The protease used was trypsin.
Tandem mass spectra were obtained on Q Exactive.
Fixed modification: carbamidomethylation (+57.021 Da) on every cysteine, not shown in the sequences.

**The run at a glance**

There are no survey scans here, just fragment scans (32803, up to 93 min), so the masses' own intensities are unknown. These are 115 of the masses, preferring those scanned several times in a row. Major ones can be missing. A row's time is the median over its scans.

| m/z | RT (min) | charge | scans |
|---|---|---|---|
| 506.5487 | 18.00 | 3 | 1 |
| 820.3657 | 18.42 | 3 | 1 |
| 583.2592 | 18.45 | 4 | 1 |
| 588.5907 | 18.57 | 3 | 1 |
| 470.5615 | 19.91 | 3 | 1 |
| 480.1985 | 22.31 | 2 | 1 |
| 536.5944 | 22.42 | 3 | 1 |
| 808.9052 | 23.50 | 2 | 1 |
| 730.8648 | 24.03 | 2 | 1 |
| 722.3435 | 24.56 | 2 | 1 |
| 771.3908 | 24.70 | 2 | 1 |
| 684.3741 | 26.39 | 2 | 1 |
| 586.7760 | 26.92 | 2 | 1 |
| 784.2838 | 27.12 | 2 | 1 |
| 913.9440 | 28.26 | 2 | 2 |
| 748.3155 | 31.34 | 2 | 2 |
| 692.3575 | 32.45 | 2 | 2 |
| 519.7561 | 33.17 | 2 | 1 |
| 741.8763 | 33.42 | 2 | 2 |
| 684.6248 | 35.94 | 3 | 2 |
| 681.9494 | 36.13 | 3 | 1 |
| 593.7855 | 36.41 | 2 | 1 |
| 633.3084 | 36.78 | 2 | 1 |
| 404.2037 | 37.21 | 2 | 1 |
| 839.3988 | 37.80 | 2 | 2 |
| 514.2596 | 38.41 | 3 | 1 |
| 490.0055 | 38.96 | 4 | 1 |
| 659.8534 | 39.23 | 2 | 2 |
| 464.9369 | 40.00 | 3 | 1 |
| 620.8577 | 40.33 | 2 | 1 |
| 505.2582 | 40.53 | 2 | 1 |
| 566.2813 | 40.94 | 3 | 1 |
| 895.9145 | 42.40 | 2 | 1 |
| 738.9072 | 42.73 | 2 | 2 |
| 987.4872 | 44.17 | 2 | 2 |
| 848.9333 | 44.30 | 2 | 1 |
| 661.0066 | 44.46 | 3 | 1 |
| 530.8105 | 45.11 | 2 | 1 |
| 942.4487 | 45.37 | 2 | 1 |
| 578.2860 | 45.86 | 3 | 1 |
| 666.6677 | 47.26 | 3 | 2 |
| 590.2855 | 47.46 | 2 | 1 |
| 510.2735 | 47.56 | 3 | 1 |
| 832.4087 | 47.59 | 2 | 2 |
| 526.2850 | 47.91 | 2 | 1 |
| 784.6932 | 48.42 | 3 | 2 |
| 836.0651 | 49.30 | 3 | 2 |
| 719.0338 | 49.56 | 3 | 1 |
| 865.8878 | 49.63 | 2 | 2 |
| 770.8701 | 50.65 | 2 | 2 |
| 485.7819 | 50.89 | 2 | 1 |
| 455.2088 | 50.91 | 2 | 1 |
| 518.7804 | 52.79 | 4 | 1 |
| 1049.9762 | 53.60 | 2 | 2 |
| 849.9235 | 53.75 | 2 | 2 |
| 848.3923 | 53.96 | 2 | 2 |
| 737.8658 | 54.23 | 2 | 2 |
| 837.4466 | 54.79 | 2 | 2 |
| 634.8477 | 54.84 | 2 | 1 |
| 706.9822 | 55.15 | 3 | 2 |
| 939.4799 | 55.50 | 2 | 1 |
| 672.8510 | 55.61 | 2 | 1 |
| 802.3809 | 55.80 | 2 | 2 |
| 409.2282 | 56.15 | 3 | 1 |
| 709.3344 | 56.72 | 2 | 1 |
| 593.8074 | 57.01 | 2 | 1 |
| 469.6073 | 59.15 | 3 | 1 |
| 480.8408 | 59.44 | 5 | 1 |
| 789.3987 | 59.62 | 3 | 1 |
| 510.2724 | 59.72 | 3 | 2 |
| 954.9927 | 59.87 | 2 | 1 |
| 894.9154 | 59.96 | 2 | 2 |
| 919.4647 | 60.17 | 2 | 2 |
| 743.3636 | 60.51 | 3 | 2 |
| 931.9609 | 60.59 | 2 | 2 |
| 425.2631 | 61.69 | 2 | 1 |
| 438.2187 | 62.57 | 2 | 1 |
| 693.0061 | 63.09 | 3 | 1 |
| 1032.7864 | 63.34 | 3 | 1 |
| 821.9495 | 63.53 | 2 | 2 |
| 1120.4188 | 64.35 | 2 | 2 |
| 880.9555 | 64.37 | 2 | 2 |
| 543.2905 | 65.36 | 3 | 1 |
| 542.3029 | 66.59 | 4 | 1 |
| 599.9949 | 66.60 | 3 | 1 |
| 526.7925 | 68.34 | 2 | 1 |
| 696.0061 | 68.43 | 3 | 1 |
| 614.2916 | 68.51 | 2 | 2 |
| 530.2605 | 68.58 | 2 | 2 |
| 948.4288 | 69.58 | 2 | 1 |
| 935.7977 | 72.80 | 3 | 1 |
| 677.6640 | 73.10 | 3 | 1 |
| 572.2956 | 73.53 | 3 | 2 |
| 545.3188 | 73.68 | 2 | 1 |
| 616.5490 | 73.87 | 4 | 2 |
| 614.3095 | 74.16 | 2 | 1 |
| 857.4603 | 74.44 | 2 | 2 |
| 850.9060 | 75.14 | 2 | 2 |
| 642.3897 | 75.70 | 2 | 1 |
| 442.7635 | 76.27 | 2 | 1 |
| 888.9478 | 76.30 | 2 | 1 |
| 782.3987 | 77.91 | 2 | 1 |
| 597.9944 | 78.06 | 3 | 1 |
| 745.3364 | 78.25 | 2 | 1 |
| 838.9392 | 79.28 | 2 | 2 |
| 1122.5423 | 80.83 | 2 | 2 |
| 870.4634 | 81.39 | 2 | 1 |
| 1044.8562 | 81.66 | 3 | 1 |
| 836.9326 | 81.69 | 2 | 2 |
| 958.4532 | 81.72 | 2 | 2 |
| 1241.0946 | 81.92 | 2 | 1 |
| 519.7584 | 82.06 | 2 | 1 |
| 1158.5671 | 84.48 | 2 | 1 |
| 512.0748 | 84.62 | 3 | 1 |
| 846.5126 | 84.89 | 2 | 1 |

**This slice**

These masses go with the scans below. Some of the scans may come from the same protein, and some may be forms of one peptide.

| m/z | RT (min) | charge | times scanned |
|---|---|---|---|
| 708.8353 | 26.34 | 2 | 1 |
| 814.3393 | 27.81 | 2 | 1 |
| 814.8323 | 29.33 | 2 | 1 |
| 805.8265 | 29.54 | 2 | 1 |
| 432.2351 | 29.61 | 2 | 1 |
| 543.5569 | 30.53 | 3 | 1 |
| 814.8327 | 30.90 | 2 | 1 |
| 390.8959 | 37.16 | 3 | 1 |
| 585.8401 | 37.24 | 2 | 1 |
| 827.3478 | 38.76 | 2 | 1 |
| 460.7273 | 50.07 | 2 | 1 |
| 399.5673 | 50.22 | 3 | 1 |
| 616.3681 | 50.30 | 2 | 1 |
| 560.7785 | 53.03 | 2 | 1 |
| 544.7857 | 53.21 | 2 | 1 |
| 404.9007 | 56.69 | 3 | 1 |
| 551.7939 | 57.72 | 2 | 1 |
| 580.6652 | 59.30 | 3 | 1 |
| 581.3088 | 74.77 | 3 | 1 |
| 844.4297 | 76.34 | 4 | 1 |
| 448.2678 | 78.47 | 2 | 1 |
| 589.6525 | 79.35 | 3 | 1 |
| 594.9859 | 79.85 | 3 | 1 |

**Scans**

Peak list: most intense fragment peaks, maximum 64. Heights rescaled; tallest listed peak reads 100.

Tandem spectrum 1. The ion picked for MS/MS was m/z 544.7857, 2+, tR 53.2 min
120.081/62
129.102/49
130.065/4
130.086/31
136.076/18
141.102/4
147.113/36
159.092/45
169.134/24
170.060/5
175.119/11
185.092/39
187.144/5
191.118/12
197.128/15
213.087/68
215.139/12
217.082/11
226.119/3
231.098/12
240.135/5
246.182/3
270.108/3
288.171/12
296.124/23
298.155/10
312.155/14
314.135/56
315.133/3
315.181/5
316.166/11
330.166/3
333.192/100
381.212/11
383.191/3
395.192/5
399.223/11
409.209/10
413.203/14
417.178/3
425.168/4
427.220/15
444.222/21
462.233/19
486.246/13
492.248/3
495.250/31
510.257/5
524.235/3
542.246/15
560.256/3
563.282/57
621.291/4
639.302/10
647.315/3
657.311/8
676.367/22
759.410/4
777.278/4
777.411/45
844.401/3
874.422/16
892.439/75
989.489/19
Sequence: VPDTITEWK
P(correct): 99%
Peaks accounted for: 147.113 = y1, 333.192 = y2, 462.233 = y3, 563.282 = y4, 676.367 = y5, 777.411 = y6, 892.439 = y7, 989.489 = y8, 495.250 = y8++, 197.128 = b2, 312.155 = b3, 413.203 = b4, 129.102 = y1-H2O, 130.086 = y1-NH3, 315.181 = y2-H2O, 316.166 = y2-NH3, 444.222 = y3-H2O, 874.422 = y7-H2O, 486.246 = y8-H2O++, 395.192 = b4-H2O, 169.134 = a2, 185.092 = int(PD-CO), 187.144 = int(TI-CO), 213.087 = int(PD), 215.139 = int(TI), 217.082 = int(DT), 231.098 = int(TE), 296.124 = int(PDT-H2O), 314.135 = int(PDT), 330.166 = int(DTI), 417.178 = int(TEW), 427.220 = int(PDTI), 657.311 = int(PDTITE), 159.092 = Imm-W

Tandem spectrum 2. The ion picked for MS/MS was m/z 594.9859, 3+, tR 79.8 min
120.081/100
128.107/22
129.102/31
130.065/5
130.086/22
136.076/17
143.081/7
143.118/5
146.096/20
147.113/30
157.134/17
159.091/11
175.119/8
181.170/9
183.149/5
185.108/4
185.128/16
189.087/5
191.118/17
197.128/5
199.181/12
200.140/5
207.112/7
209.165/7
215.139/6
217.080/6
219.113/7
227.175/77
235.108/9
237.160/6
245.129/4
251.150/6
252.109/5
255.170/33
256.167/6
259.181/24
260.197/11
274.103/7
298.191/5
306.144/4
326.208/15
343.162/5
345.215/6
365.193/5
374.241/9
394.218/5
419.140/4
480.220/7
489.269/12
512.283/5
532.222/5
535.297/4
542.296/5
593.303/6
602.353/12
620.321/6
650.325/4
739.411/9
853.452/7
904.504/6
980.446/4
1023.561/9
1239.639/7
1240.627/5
Sequence: [Acetyl]-VLAAFSEGLNHLDNLK
P(correct): 85%
Runners-up: none of these 15%
Peaks accounted for: 147.113 = y1, 260.197 = y2, 374.241 = y3, 489.269 = y4, 602.353 = y5, 739.411 = y6, 853.452 = y7, 1023.561 = y9, 512.283 = y9++, 1239.639 = y11, 620.321 = y11++, 255.170 = b2, 326.208 = b3, 129.102 = y1-H2O, 130.086 = y1-NH3, 237.160 = b2-H2O, 227.175 = a2, 143.081 = int(AA), 157.134 = int(LA-CO), 185.128 = int(LA), 189.087 = int(SE-CO), 191.118 = int(AF-CO), 207.112 = int(FS-CO), 217.080 = int(SE), 219.113 = int(AF), 235.108 = int(FS), 251.150 = int(HL), 252.109 = int(NH), 256.167 = int(LAA), 274.103 = int(SEG), 306.144 = int(AFS), 343.162 = int(LDN), 365.193 = int(LNH), 480.220 = int(NHLD), 120.081 = Imm-F

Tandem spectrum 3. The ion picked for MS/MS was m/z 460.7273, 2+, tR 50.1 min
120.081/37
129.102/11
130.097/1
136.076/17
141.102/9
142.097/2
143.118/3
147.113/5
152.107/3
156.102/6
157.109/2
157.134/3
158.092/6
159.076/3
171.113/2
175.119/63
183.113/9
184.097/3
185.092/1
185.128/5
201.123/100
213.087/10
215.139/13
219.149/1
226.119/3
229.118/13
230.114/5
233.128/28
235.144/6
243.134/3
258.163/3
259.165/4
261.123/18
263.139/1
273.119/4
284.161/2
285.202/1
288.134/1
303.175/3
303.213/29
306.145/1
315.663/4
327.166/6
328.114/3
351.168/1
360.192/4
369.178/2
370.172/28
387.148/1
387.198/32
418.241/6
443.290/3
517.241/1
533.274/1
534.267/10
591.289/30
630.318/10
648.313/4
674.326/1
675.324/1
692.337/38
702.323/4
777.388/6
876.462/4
Sequence: DLTGFPDR
P(correct): 99%
Peaks accounted for: 175.119 = y1, 387.198 = y3, 534.267 = y4, 591.289 = y5, 692.337 = y6, 229.118 = b2, 157.109 = y1-H2O, 158.092 = y1-NH3, 273.119 = y2-NH3, 370.172 = y3-NH3, 517.241 = y4-NH3, 674.326 = y6-H2O, 369.178 = b4-H2O, 201.123 = a2, 159.076 = int(TG), 185.092 = int(PD-CO), 213.087 = int(PD), 215.139 = int(LT), 288.134 = int(TGF-H2O), 306.145 = int(TGF), 120.081 = Imm-F

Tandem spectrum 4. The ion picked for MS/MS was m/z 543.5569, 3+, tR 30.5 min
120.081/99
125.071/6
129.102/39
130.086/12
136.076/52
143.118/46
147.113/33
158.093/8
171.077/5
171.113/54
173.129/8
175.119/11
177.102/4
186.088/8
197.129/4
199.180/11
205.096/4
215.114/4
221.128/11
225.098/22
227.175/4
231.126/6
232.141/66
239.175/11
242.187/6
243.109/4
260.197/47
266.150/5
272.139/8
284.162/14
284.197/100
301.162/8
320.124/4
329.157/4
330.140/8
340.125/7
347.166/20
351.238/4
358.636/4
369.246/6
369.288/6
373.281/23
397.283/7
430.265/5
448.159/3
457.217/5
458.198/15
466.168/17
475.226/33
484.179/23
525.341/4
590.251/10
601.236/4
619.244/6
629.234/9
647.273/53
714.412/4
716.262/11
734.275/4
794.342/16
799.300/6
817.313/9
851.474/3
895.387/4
Sequence: HSDGSYSTFGDQN[Deamidated]GR
P(correct): 99%
Peaks accounted for: 175.119 = y1, 232.141 = y2, 347.166 = y3, 475.226 = y4, 590.251 = y5, 647.273 = y6, 794.342 = y7, 895.387 = y8, 225.098 = b2, 340.125 = b3, 484.179 = b5, 734.275 = b7, 158.093 = y1-NH3, 215.114 = y2-NH3, 329.157 = y3-H2O, 330.140 = y3-NH3, 457.217 = y4-H2O, 458.198 = y4-NH3, 466.168 = b5-H2O, 629.234 = b6-H2O, 716.262 = b7-H2O, 358.636 = b7-H2O++, 817.313 = b8-H2O, 177.102 = int(FG-CO), 205.096 = int(FG), 320.124 = int(FGD), 120.081 = Imm-F, 136.076 = Imm-Y

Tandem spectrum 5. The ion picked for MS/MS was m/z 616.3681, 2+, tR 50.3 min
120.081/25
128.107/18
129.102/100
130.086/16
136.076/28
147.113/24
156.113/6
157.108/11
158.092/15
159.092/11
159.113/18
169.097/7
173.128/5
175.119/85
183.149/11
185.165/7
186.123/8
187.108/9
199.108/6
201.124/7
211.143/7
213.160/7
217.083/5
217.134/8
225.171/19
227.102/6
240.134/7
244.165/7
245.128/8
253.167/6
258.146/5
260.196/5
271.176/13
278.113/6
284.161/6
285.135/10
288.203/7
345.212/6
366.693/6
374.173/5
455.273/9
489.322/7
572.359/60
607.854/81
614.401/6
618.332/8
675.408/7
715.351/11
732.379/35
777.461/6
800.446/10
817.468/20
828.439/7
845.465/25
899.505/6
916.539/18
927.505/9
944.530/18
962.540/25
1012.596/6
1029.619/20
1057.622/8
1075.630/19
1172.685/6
Sequence: RLGQYNIVIR
P(correct): 99%
Peaks accounted for: 175.119 = y1, 288.203 = y2, 614.401 = y5, 777.461 = y6, 962.540 = y8, 1075.630 = y9, 455.273 = b4, 618.332 = b5, 732.379 = b6, 366.693 = b6++, 845.465 = b7, 944.530 = b8, 1057.622 = b9, 157.108 = y1-H2O, 158.092 = y1-NH3, 271.176 = y2-NH3, 253.167 = b2-NH3, 715.351 = b6-NH3, 828.439 = b7-NH3, 927.505 = b8-NH3, 817.468 = a7, 916.539 = a8, 1029.619 = a9, 607.854 = parent-NH3++, 185.165 = int(IV-CO), 213.160 = int(IV), 278.113 = int(YN), 136.076 = Imm-Y

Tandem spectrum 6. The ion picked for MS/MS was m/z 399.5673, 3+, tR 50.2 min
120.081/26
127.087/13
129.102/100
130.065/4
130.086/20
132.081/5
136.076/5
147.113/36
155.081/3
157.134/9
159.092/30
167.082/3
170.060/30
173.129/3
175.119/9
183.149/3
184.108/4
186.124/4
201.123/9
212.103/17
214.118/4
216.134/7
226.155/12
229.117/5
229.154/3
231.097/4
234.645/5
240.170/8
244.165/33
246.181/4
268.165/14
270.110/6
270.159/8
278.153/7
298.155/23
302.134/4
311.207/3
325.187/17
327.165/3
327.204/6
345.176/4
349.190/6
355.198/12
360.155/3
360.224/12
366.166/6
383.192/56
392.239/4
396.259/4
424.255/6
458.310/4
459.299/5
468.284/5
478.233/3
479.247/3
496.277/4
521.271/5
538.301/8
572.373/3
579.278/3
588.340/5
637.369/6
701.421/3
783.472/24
Sequence: [Delta:H(2)C(2)]-IQDILSKEPK
P(correct): 90%
Peaks accounted for: 147.113 = y1, 244.165 = y2, 588.340 = y5, 701.421 = y6, 268.165 = b2, 383.192 = b3, 496.277 = b4, 129.102 = y1-H2O, 130.086 = y1-NH3, 226.155 = y2-H2O, 366.166 = b3-NH3, 479.247 = b4-NH3, 240.170 = a2, 355.198 = a3, 468.284 = a4, 327.165 = int(SKE-H2O), 345.176 = int(SKE)

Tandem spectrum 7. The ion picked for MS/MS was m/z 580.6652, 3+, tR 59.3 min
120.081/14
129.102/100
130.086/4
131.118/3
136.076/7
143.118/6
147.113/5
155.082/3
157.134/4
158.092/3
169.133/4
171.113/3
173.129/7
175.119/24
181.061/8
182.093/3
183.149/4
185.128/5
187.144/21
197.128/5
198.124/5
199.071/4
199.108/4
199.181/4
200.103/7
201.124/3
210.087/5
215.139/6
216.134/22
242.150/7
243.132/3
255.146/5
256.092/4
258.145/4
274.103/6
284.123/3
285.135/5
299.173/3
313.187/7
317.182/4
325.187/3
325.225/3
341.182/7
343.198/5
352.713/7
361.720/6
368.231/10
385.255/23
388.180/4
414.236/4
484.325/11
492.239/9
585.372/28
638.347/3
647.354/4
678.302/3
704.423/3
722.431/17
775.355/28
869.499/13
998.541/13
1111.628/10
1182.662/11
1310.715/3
Sequence: SKTLQALEFHTVPLR
P(correct): 99%
Peaks accounted for: 175.119 = y1, 385.255 = y3, 484.325 = y4, 585.372 = y5, 722.431 = y6, 361.720 = y6++, 869.499 = y7, 998.541 = y8, 1111.628 = y9, 1182.662 = y10, 1310.715 = y11, 216.134 = b2, 317.182 = b3, 158.092 = y1-NH3, 368.231 = y3-NH3, 704.423 = y6-H2O, 352.713 = y6-H2O++, 647.354 = y11-NH3++, 198.124 = b2-H2O, 199.108 = b2-NH3, 299.173 = b3-H2O, 157.134 = int(AL-CO), 169.133 = int(VP-CO), 173.129 = int(TV-CO), 185.128 = int(AL), 187.144 = int(TL-CO), 197.128 = int(VP), 200.103 = int(QA), 201.124 = int(TV), 215.139 = int(TL), 242.150 = int(LQ), 243.132 = int(LE), 285.135 = int(FH), 313.187 = int(LQA), 325.187 = int(TLQ-H2O), 343.198 = int(TLQ), 414.236 = int(TLQA), 120.081 = Imm-F
Probably co-isolated: ESGIPADMWR (2+), giving 274.103 = b3, 492.239 = y3, 678.302 = y5, 775.355 = y6

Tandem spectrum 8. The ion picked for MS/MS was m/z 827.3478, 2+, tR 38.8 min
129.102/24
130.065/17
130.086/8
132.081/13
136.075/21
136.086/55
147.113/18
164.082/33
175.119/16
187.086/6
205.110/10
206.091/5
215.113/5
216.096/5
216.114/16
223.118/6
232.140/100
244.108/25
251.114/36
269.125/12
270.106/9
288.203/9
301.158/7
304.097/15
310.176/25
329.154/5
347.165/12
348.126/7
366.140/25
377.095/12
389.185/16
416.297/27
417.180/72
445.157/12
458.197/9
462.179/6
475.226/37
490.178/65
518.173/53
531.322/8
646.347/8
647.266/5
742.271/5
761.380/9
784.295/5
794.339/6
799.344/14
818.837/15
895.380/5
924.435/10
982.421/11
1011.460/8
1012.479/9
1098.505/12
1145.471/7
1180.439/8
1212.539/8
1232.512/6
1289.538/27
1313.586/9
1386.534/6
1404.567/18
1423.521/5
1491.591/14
Sequence: [Delta:H(2)C(2)]-HSDGSYSTFGDQNGR
P(correct): 35%
Runners-up: none of these 65%
Peaks accounted for: 175.119 = y1, 232.140 = y2, 164.082 = b1, 251.114 = b2, 366.140 = b3, 215.113 = y2-NH3, 329.154 = y3-NH3, 348.126 = b3-H2O, 136.086 = a1, 223.118 = a2, 818.837 = parent-NH3++, 136.075 = Imm-Y

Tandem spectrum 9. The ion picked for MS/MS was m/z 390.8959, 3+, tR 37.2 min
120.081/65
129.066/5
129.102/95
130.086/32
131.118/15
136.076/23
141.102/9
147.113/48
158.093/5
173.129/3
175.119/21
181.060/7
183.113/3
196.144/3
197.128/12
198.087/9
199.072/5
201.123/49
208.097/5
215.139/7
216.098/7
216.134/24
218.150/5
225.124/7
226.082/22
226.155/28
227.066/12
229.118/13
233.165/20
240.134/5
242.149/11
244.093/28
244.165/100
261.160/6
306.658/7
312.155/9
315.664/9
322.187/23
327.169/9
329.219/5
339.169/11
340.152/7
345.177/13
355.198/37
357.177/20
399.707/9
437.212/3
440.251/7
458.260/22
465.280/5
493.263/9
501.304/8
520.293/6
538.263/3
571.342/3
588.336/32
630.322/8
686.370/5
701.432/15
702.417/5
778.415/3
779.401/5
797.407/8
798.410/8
Against scan 6, the neutral mass is about 26.01 Da lighter. Recurring here: scan 6's y1, y2 and y5. Moved by the same mass: scan 6's b2 to 242.149, b3 to 357.177.
Sequence: IQDILSKEPK
P(correct): 99%
Peaks accounted for: 147.113 = y1, 244.165 = y2, 501.304 = y4, 588.336 = y5, 242.149 = b2, 357.177 = b3, 129.102 = y1-H2O, 130.086 = y1-NH3, 226.155 = y2-H2O, 355.198 = y3-H2O, 520.293 = y9-H2O++, 225.124 = b2-NH3, 339.169 = b3-H2O, 340.152 = b3-NH3, 327.169 = int(SKE-H2O), 329.219 = int(LSK), 345.177 = int(SKE), 458.260 = int(LSKE)

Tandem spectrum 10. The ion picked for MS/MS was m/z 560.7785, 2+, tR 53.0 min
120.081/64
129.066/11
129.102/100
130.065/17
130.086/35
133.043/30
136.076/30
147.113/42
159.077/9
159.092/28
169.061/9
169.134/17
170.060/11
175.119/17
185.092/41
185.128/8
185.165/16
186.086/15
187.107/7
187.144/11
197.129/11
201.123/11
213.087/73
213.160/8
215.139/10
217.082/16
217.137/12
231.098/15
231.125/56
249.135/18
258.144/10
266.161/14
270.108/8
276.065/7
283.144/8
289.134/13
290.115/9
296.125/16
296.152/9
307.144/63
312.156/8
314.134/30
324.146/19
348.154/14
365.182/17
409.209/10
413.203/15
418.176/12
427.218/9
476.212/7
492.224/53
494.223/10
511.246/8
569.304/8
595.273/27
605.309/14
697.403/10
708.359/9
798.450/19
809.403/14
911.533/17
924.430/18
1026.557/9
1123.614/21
Against scan 1, this peptide measures about 31.99 Da heavier. The peaks in common include that scan's b2, b3, b4 and y1. Shifted by that mass: that scan's y2 to 365.182, y3 to 494.223, y4 to 595.273, y5 to 708.359, y6 to 809.403.
Sequence: VPDTITEW[Dioxidation]K
P(correct): 90%
Peaks accounted for: 147.113 = y1, 365.182 = y2, 494.223 = y3, 595.273 = y4, 708.359 = y5, 809.403 = y6, 924.430 = y7, 511.246 = y8++, 197.129 = b2, 312.156 = b3, 413.203 = b4, 129.102 = y1-H2O, 130.086 = y1-NH3, 348.154 = y2-NH3, 476.212 = y3-H2O, 289.134 = y4-H2O++, 169.134 = a2, 296.125 = int(PDT-H2O), 314.134 = int(PDT), 427.218 = int(PDTI), 159.092 = Imm-W

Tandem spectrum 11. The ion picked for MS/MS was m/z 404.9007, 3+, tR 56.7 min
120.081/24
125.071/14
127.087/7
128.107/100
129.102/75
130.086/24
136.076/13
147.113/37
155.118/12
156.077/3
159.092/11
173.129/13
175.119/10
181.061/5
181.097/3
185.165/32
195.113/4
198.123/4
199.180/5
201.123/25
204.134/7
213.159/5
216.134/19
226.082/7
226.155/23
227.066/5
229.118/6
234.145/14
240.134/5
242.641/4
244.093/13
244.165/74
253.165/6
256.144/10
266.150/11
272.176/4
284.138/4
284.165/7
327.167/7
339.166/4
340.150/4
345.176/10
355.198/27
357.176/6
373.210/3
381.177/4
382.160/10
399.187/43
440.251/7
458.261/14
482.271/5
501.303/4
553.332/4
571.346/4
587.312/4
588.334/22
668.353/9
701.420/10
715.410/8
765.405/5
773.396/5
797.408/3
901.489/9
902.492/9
Against scan 9, the neutral mass is about 42.01 Da heavier. The peaks in common include scan 9's y1, y2, y4 and y5. Moved by the same mass: that scan's b3 to 399.187.
Sequence: [Acetyl]-IQDILSKEPK
P(correct): 90%
Peaks accounted for: 147.113 = y1, 244.165 = y2, 373.210 = y3, 501.303 = y4, 588.334 = y5, 701.420 = y6, 399.187 = b3, 129.102 = y1-H2O, 130.086 = y1-NH3, 226.155 = y2-H2O, 355.198 = y3-H2O, 242.641 = y4-NH3++, 266.150 = b2-H2O, 381.177 = b3-H2O, 382.160 = b3-NH3, 128.107 = a1, 173.129 = int(LS-CO), 198.123 = int(SK-H2O), 201.123 = int(LS), 216.134 = int(SK), 229.118 = int(DI), 244.093 = int(QD), 327.167 = int(SKE-H2O), 345.176 = int(SKE), 357.176 = int(QDI), 458.261 = int(LSKE)

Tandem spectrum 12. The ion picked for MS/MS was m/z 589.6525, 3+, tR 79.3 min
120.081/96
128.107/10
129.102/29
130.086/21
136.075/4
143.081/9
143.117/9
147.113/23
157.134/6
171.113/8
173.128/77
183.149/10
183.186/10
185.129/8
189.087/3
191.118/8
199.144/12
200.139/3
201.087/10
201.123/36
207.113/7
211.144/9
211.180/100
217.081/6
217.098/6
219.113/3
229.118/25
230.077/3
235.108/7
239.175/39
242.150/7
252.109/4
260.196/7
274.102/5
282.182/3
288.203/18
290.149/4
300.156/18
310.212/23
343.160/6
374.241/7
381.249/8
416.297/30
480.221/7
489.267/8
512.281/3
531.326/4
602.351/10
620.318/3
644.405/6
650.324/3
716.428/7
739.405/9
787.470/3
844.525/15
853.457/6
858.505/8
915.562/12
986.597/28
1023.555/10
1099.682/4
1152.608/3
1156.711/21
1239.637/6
Compared with scan 2, the neutral mass is about 16.00 Da lighter. Recurring here: that scan's y4, y5, y6, y7, y9, y9++, y11 and y11++. Moved by the same mass: that scan's b2 to 239.175, b3 to 310.212.
Sequence: [Delta:H(2)C(2)]-VLAAFSEGLNHLDNLK
P(correct): 85%
Runners-up: none of these 15%
Peaks accounted for: 147.113 = y1, 260.196 = y2, 374.241 = y3, 489.267 = y4, 602.351 = y5, 739.405 = y6, 853.457 = y7, 1023.555 = y9, 512.281 = y9++, 1152.608 = y10, 1239.637 = y11, 620.318 = y11++, 239.175 = b2, 310.212 = b3, 381.249 = b4, 129.102 = y1-H2O, 130.086 = y1-NH3, 211.180 = a2, 143.081 = int(AA), 143.117 = int(GL-CO), 157.134 = int(LA-CO), 171.113 = int(GL), 185.129 = int(LA), 189.087 = int(SE-CO), 191.118 = int(AF-CO), 201.123 = int(LD-CO), 207.113 = int(FS-CO), 217.081 = int(SE), 217.098 = int(FS-H2O), 219.113 = int(AF), 229.118 = int(LD), 230.077 = int(DN), 235.108 = int(FS), 252.109 = int(NH), 274.102 = int(SEG), 290.149 = int(AAF), 300.156 = int(EGL), 343.160 = int(LDN), 480.221 = int(NHLD), 120.081 = Imm-F

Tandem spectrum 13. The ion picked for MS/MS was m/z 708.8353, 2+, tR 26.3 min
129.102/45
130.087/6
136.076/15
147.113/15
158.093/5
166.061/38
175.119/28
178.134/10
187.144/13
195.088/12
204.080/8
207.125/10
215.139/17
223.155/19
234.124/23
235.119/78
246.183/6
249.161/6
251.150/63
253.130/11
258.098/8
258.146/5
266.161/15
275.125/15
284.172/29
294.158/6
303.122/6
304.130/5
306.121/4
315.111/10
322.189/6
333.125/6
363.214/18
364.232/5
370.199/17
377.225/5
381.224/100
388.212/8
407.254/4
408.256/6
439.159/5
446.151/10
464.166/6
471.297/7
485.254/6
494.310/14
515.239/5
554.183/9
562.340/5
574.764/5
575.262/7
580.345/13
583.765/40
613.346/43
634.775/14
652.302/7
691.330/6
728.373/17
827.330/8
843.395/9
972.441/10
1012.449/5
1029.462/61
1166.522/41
Sequence: LHHGEDDKYFR
P(correct): 99%
Peaks accounted for: 175.119 = y1, 322.189 = y2, 485.254 = y3, 613.346 = y4, 728.373 = y5, 843.395 = y6, 972.441 = y7, 1029.462 = y8, 515.239 = y8++, 1166.522 = y9, 583.765 = y9++, 652.302 = y10++, 251.150 = b2, 388.212 = b3, 158.093 = y1-NH3, 574.764 = y9-H2O++, 370.199 = b3-H2O, 223.155 = a2, 439.159 = int(HGED), 136.076 = Imm-Y, 575.262 = y9-H2O++ 13C

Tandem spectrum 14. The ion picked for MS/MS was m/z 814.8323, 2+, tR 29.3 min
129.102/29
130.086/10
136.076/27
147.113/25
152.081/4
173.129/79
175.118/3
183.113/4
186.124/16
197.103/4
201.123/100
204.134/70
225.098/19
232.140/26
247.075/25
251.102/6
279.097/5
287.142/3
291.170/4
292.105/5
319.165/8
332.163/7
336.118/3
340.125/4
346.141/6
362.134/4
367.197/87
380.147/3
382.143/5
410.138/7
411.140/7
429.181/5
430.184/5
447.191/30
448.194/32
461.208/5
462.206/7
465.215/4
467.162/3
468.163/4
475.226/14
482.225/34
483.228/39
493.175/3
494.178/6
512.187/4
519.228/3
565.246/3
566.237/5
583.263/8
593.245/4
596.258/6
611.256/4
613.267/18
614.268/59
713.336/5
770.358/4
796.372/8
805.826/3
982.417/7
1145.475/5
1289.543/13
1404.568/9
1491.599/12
Same neutral mass as scan 4, in a different charge state. Recurring here: that scan's b2, b3, y1, y2 and y4.
Sequence: HSDGSYSTFGDQN[Deamidated]GR
P(correct): 95%
Runners-up: HSDGSYSTFGDQ[Deamidated]NGR 5%
Too few site-determining ions to place the modification firmly.
Peaks accounted for, taking the likeliest candidate: 175.118 = y1, 232.140 = y2, 475.226 = y4, 448.194 = y8++, 982.417 = y9, 1145.475 = y10, 1289.543 = y12, 1404.568 = y13, 1491.599 = y14, 225.098 = b2, 340.125 = b3, 197.103 = a2, 805.826 = parent-H2O++, 136.076 = Imm-Y

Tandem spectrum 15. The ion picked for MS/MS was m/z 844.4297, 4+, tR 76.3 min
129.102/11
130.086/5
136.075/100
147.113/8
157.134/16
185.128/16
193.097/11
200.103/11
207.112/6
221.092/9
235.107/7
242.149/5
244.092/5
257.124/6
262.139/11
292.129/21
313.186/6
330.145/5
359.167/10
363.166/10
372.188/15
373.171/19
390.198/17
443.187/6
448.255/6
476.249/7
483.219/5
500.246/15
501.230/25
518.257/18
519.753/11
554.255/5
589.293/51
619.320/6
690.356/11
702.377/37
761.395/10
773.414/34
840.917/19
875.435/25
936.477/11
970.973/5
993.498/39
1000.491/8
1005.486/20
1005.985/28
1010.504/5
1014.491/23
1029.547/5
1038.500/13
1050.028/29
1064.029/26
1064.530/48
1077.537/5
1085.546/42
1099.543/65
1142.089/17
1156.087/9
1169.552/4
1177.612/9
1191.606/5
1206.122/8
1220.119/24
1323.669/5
Sequence: SRDFLAANYMNLQRPYSVAIAGYALAQQDK
P(correct): 99%
Peaks accounted for: 147.113 = y1, 262.139 = y2, 390.198 = y3, 518.257 = y4, 589.293 = y5, 702.377 = y6, 773.414 = y7, 936.477 = y8, 993.498 = y9, 1064.530 = y10, 1177.612 = y11, 359.167 = b3, 619.320 = b5, 690.356 = b6, 761.395 = b7, 875.435 = b8, 1038.500 = b9, 519.753 = b9++, 840.917 = b14++, 970.973 = b16++, 1014.491 = b17++, 1064.029 = b18++, 1099.543 = b19++, 1156.087 = b20++, 1191.606 = b21++, 1220.119 = b22++, 129.102 = y1-H2O, 130.086 = y1-NH3, 372.188 = y3-H2O, 373.171 = y3-NH3, 500.246 = y4-H2O, 501.230 = y4-NH3, 1005.486 = b17-H2O++, 1005.985 = b17-NH3++, 1010.504 = a9, 157.134 = int(LA-CO), 185.128 = int(LA), 193.097 = int(GY-CO), 200.103 = int(AQ), 207.112 = int(YA-CO), 221.092 = int(GY), 235.107 = int(YA), 242.149 = int(LQ), 244.092 = int(QD), 257.124 = int(QQ), 292.129 = int(AGY), 313.186 = int(LAQ), 363.166 = int(AGYA), 443.187 = int(AQQD), 136.075 = Imm-Y

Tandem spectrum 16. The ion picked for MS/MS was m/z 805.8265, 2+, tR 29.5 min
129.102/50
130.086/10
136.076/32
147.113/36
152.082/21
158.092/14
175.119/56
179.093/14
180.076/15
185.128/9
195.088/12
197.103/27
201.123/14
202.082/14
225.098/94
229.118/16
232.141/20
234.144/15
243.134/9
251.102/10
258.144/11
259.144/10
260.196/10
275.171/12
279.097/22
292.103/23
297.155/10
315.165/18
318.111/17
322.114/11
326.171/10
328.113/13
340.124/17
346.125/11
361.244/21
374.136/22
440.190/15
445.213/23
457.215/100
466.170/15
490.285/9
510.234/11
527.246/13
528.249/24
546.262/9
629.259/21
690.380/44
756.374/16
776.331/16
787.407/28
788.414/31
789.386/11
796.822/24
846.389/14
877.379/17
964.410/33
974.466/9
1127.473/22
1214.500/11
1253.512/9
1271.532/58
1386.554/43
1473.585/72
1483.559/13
Against scan 4, this peptide measures about 18.01 Da lighter. Shared peaks include that scan's b2, b3, y1 and y2. Moved by the same mass: scan 4's y4 to 457.215, y6 to 629.259, y7 to 776.331, y8 to 877.379.
Sequence: HSDGSYSTFGDQN[Ammonia-loss]GR
P(correct): 60%
Runners-up: HSDGSYSTFGDQ[Ammonia-loss]NGR 15%; none of these 25%
Too few site-determining ions to place the modification firmly.
Peaks accounted for, taking the likeliest candidate: 175.119 = y1, 232.141 = y2, 457.215 = y4, 629.259 = y6, 776.331 = y7, 877.379 = y8, 964.410 = y9, 1127.473 = y10, 1214.500 = y11, 1271.532 = y12, 1386.554 = y13, 1473.585 = y14, 225.098 = b2, 340.124 = b3, 158.092 = y1-NH3, 440.190 = y4-NH3, 1253.512 = y12-H2O, 322.114 = b3-H2O, 466.170 = b5-H2O, 197.103 = a2, 796.822 = parent-H2O++, 251.102 = int(SY), 136.076 = Imm-Y

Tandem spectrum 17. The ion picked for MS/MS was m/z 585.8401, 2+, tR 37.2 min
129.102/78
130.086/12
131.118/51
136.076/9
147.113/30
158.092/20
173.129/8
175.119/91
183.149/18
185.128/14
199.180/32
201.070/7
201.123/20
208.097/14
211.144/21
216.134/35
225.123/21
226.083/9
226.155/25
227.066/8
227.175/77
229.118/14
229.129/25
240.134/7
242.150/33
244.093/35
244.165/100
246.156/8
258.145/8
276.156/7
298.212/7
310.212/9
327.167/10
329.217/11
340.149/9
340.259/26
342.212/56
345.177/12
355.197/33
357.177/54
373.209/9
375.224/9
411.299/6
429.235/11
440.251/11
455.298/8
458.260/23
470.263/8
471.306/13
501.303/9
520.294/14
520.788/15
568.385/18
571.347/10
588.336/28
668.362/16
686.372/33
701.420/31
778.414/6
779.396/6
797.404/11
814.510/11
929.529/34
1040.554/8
The same neutral mass as scan 9, at another charge and at about the same time. Recurring here: that scan's b2, b3, y1, y2, y4 and y5.
Sequence: IQDILSKEPK
P(correct): 99%
Peaks accounted for: 147.113 = y1, 244.165 = y2, 373.209 = y3, 501.303 = y4, 588.336 = y5, 701.420 = y6, 814.510 = y7, 929.529 = y8, 242.150 = b2, 357.177 = b3, 470.263 = b4, 129.102 = y1-H2O, 130.086 = y1-NH3, 226.155 = y2-H2O, 355.197 = y3-H2O, 1040.554 = y9-NH3, 520.294 = y9-H2O++, 520.788 = y9-NH3++, 225.123 = b2-NH3, 340.149 = b3-NH3, 327.167 = int(SKE-H2O), 329.217 = int(LSK), 345.177 = int(SKE), 429.235 = int(DILS), 458.260 = int(LSKE)

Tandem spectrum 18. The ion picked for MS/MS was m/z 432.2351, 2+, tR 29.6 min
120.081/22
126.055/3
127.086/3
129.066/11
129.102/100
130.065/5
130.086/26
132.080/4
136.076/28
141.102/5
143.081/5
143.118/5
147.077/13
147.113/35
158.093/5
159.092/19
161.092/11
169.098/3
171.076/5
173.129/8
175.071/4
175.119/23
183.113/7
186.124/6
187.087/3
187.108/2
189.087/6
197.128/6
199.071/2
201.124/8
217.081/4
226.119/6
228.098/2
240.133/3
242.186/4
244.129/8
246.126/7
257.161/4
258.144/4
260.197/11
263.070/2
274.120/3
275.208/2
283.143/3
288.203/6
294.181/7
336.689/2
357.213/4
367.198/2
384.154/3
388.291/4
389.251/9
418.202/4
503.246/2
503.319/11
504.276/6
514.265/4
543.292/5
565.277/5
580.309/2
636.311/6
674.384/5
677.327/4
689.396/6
Sequence: SSWDKIK
P(correct): 85%
Runners-up: none of these 15%
Peaks accounted for: 147.113 = y1, 260.197 = y2, 388.291 = y3, 503.319 = y4, 689.396 = y5, 175.071 = b2, 129.102 = y1-H2O, 130.086 = y1-NH3, 242.186 = y2-H2O, 336.689 = y5-NH3++, 147.077 = a2, 357.213 = int(DKI), 543.292 = int(WDKI), 159.092 = Imm-W

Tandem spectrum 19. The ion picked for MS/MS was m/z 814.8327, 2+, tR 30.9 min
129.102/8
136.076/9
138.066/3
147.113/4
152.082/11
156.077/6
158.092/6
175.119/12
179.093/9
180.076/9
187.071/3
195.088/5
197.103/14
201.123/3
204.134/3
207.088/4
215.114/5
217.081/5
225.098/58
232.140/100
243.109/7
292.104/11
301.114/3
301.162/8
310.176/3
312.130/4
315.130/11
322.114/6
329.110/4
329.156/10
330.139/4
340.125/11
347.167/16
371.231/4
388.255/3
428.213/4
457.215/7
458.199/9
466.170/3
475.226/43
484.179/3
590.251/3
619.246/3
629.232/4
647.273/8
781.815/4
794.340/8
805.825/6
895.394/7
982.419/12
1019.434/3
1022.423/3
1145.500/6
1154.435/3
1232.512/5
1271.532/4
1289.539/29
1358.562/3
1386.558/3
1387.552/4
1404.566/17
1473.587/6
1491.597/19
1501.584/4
The same precursor as scan 14, but 2 min later. Shared peaks include that scan's b3, y1, y2, y4, y9, y12, y13 and y14.
Sequence: HSDGSYSTFGDQN[Deamidated]GR
P(correct): 99%
Peaks accounted for: 175.119 = y1, 232.140 = y2, 347.167 = y3, 475.226 = y4, 590.251 = y5, 647.273 = y6, 794.340 = y7, 895.394 = y8, 982.419 = y9, 1232.512 = y11, 1289.539 = y12, 1404.566 = y13, 1491.597 = y14, 225.098 = b2, 340.125 = b3, 484.179 = b5, 1154.435 = b11, 158.092 = y1-NH3, 215.114 = y2-NH3, 329.156 = y3-H2O, 330.139 = y3-NH3, 457.215 = y4-H2O, 458.199 = y4-NH3, 1271.532 = y12-H2O, 1386.558 = y13-H2O, 1473.587 = y14-H2O, 207.088 = b2-H2O, 322.114 = b3-H2O, 466.170 = b5-H2O, 629.232 = b6-H2O, 197.103 = a2, 312.130 = a3, 805.825 = parent-H2O++, 301.114 = int(GDQ), 136.076 = Imm-Y, 1387.552 = y13-H2O 13C

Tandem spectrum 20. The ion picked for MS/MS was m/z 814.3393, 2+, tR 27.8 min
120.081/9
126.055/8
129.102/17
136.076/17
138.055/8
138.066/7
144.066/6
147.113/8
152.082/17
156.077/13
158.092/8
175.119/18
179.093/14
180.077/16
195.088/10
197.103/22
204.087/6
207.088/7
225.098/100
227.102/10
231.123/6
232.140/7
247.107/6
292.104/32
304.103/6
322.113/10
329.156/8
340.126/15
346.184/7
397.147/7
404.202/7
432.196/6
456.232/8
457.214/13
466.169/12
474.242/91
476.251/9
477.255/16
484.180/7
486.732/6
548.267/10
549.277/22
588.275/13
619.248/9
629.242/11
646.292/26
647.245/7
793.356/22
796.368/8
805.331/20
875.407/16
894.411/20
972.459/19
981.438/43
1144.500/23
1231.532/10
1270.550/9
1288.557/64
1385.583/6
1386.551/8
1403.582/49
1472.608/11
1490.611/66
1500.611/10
Compared with scan 4, the neutral mass is about 0.98 Da lighter. The peaks in common include that scan's b2, b3, b5, y1 and y2. Shifted by that mass: that scan's y3 to 346.184, y4 to 474.242, y6 to 646.292, y7 to 793.356, y8 to 894.411.
Sequence: HSDGSYSTFGDQNGR
P(correct): 99%
Peaks accounted for: 175.119 = y1, 232.140 = y2, 346.184 = y3, 474.242 = y4, 646.292 = y6, 793.356 = y7, 894.411 = y8, 981.438 = y9, 1144.500 = y10, 1231.532 = y11, 1288.557 = y12, 1403.582 = y13, 1490.611 = y14, 225.098 = b2, 340.126 = b3, 397.147 = b4, 484.180 = b5, 647.245 = b6, 158.092 = y1-NH3, 329.156 = y3-NH3, 456.232 = y4-H2O, 457.214 = y4-NH3, 1270.550 = y12-H2O, 1385.583 = y13-H2O, 1386.551 = y13-NH3, 1472.608 = y14-H2O, 207.088 = b2-H2O, 322.113 = b3-H2O, 466.169 = b5-H2O, 197.103 = a2, 619.248 = a6, 805.331 = parent-H2O++, 120.081 = Imm-F, 136.076 = Imm-Y

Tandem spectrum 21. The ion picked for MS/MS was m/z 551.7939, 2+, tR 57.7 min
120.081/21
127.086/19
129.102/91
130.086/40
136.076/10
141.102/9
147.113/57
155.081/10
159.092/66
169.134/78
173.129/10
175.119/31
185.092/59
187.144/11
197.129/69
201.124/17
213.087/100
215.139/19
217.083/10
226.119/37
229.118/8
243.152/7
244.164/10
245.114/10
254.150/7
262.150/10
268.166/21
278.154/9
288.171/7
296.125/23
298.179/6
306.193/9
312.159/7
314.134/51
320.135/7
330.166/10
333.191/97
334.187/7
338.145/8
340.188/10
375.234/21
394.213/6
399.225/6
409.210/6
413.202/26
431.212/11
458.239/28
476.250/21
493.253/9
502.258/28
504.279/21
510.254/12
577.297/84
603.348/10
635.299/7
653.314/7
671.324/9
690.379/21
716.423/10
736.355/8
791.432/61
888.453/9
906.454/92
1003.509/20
Relative to scan 1, this peptide measures about 14.02 Da heavier. Shared peaks include scan 1's b2, b3, b4, y1 and y2. Shifted by that mass: that scan's y3 to 476.250, y4 to 577.297, y5 to 690.379, y6 to 791.432, y7 to 906.454.
Sequence: VPDTITE[Methyl]WK
P(correct): 90%
Peaks accounted for: 147.113 = y1, 333.191 = y2, 476.250 = y3, 577.297 = y4, 690.379 = y5, 791.432 = y6, 906.454 = y7, 1003.509 = y8, 502.258 = y8++, 197.129 = b2, 312.159 = b3, 413.202 = b4, 129.102 = y1-H2O, 130.086 = y1-NH3, 458.239 = y3-H2O, 888.453 = y7-H2O, 493.253 = y8-H2O++, 169.134 = a2, 185.092 = int(PD-CO), 187.144 = int(TI-CO), 213.087 = int(PD), 215.139 = int(TI), 217.083 = int(DT), 245.114 = int(TE[Methyl]), 296.125 = int(PDT-H2O), 314.134 = int(PDT), 330.166 = int(DTI), 431.212 = int(DTIT), 671.324 = int(PDTITE[Methyl]), 159.092 = Imm-W

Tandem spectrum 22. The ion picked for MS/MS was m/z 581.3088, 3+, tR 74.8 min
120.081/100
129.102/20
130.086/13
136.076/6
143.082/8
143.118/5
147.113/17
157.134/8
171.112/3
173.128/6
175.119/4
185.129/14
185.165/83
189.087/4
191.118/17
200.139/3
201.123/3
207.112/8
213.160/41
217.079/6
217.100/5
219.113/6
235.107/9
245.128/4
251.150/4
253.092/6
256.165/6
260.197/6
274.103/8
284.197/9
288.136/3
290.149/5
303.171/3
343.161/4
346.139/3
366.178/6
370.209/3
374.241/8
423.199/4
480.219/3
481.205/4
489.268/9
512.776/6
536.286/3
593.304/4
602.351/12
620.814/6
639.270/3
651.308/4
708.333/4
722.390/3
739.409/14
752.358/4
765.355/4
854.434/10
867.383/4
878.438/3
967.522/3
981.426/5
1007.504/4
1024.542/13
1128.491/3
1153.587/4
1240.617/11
Relative to scan 12, this peptide measures about 25.03 Da lighter. Shared peaks include scan 12's y1, y2, y3, y4, y5 and y6.
Sequence: VLAAFSEGLN[Deamidated]HLDNLK
P(correct): 99%
Peaks accounted for: 147.113 = y1, 260.197 = y2, 374.241 = y3, 489.268 = y4, 602.351 = y5, 739.409 = y6, 370.209 = y6++, 854.434 = y7, 967.522 = y8, 1024.542 = y9, 512.776 = y9++, 1153.587 = y10, 1240.617 = y11, 620.814 = y11++, 213.160 = b2, 284.197 = b3, 129.102 = y1-H2O, 130.086 = y1-NH3, 722.390 = y6-NH3, 185.165 = a2, 143.082 = int(AA), 143.118 = int(GL-CO), 157.134 = int(LA-CO), 171.112 = int(GL), 185.129 = int(LA), 191.118 = int(AF-CO), 207.112 = int(FS-CO), 219.113 = int(AF), 235.107 = int(FS), 251.150 = int(HL), 253.092 = int(N[Deamidated]H), 256.165 = int(LAA), 274.103 = int(SEG), 290.149 = int(AAF), 343.161 = int(LDN), 366.178 = int(LN[Deamidated]H), 423.199 = int(GLN[Deamidated]H), 480.219 = int(HLDN), 481.205 = int(N[Deamidated]HLD), 120.081 = Imm-F

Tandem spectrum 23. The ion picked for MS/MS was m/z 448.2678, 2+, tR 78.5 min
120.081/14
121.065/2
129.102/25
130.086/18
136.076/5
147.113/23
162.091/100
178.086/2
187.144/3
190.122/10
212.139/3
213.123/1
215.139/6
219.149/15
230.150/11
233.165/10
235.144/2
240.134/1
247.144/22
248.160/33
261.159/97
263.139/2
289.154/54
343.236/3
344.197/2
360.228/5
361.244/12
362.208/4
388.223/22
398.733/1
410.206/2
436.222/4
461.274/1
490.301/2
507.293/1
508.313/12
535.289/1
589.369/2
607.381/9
Sequence: [Delta:H(2)C(2)]-VYVFLTK
P(correct): 85%
Runners-up: none of these 15%
Peaks accounted for: 147.113 = y1, 248.160 = y2, 361.244 = y3, 508.313 = y4, 607.381 = y5, 289.154 = b2, 388.223 = b3, 535.289 = b4, 129.102 = y1-H2O, 130.086 = y1-NH3, 230.150 = y2-H2O, 343.236 = y3-H2O, 490.301 = y4-H2O, 589.369 = y5-H2O, 261.159 = a2, 360.228 = a3, 507.293 = a4, 187.144 = int(LT-CO), 215.139 = int(LT), 219.149 = int(VF-CO), 235.144 = int(YV-CO), 247.144 = int(VF), 263.139 = int(YV), 344.197 = int(FLT-H2O), 362.208 = int(FLT), 410.206 = int(YVF), 461.274 = int(VFLT), 120.081 = Imm-F, 136.076 = Imm-Y

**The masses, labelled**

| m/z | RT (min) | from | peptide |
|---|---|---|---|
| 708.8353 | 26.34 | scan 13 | LHHGEDDKYFR |
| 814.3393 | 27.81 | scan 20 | HSDGSYSTFGDQNGR |
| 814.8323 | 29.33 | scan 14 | HSDGSYSTFGDQN[Deamidated]GR (site uncertain) |
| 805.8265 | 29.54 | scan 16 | HSDGSYSTFGDQN[Ammonia-loss]GR (uncertain) |
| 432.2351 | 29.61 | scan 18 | SSWDKIK |
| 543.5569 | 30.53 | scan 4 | HSDGSYSTFGDQN[Deamidated]GR |
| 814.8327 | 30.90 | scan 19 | HSDGSYSTFGDQN[Deamidated]GR |
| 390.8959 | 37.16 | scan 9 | IQDILSKEPK |
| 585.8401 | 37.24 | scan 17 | IQDILSKEPK |
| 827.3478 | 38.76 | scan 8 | [Delta:H(2)C(2)]-HSDGSYSTFGDQNGR (only a guess) |
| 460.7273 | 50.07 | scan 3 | DLTGFPDR |
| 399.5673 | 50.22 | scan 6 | [Delta:H(2)C(2)]-IQDILSKEPK |
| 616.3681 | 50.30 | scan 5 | RLGQYNIVIR |
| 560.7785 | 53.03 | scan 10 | VPDTITEW[Dioxidation]K |
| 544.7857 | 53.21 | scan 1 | VPDTITEWK |
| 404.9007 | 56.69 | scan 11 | [Acetyl]-IQDILSKEPK |
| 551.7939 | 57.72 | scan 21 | VPDTITE[Methyl]WK |
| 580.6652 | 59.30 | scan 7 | SKTLQALEFHTVPLR |
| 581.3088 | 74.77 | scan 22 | VLAAFSEGLN[Deamidated]HLDNLK |
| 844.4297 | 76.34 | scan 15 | SRDFLAANYMNLQRPYSVAIAGYALAQQDK |
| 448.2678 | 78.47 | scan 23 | [Delta:H(2)C(2)]-VYVFLTK |
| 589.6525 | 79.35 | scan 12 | [Delta:H(2)C(2)]-VLAAFSEGLNHLDNLK |
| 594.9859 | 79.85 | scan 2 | [Acetyl]-VLAAFSEGLNHLDNLK |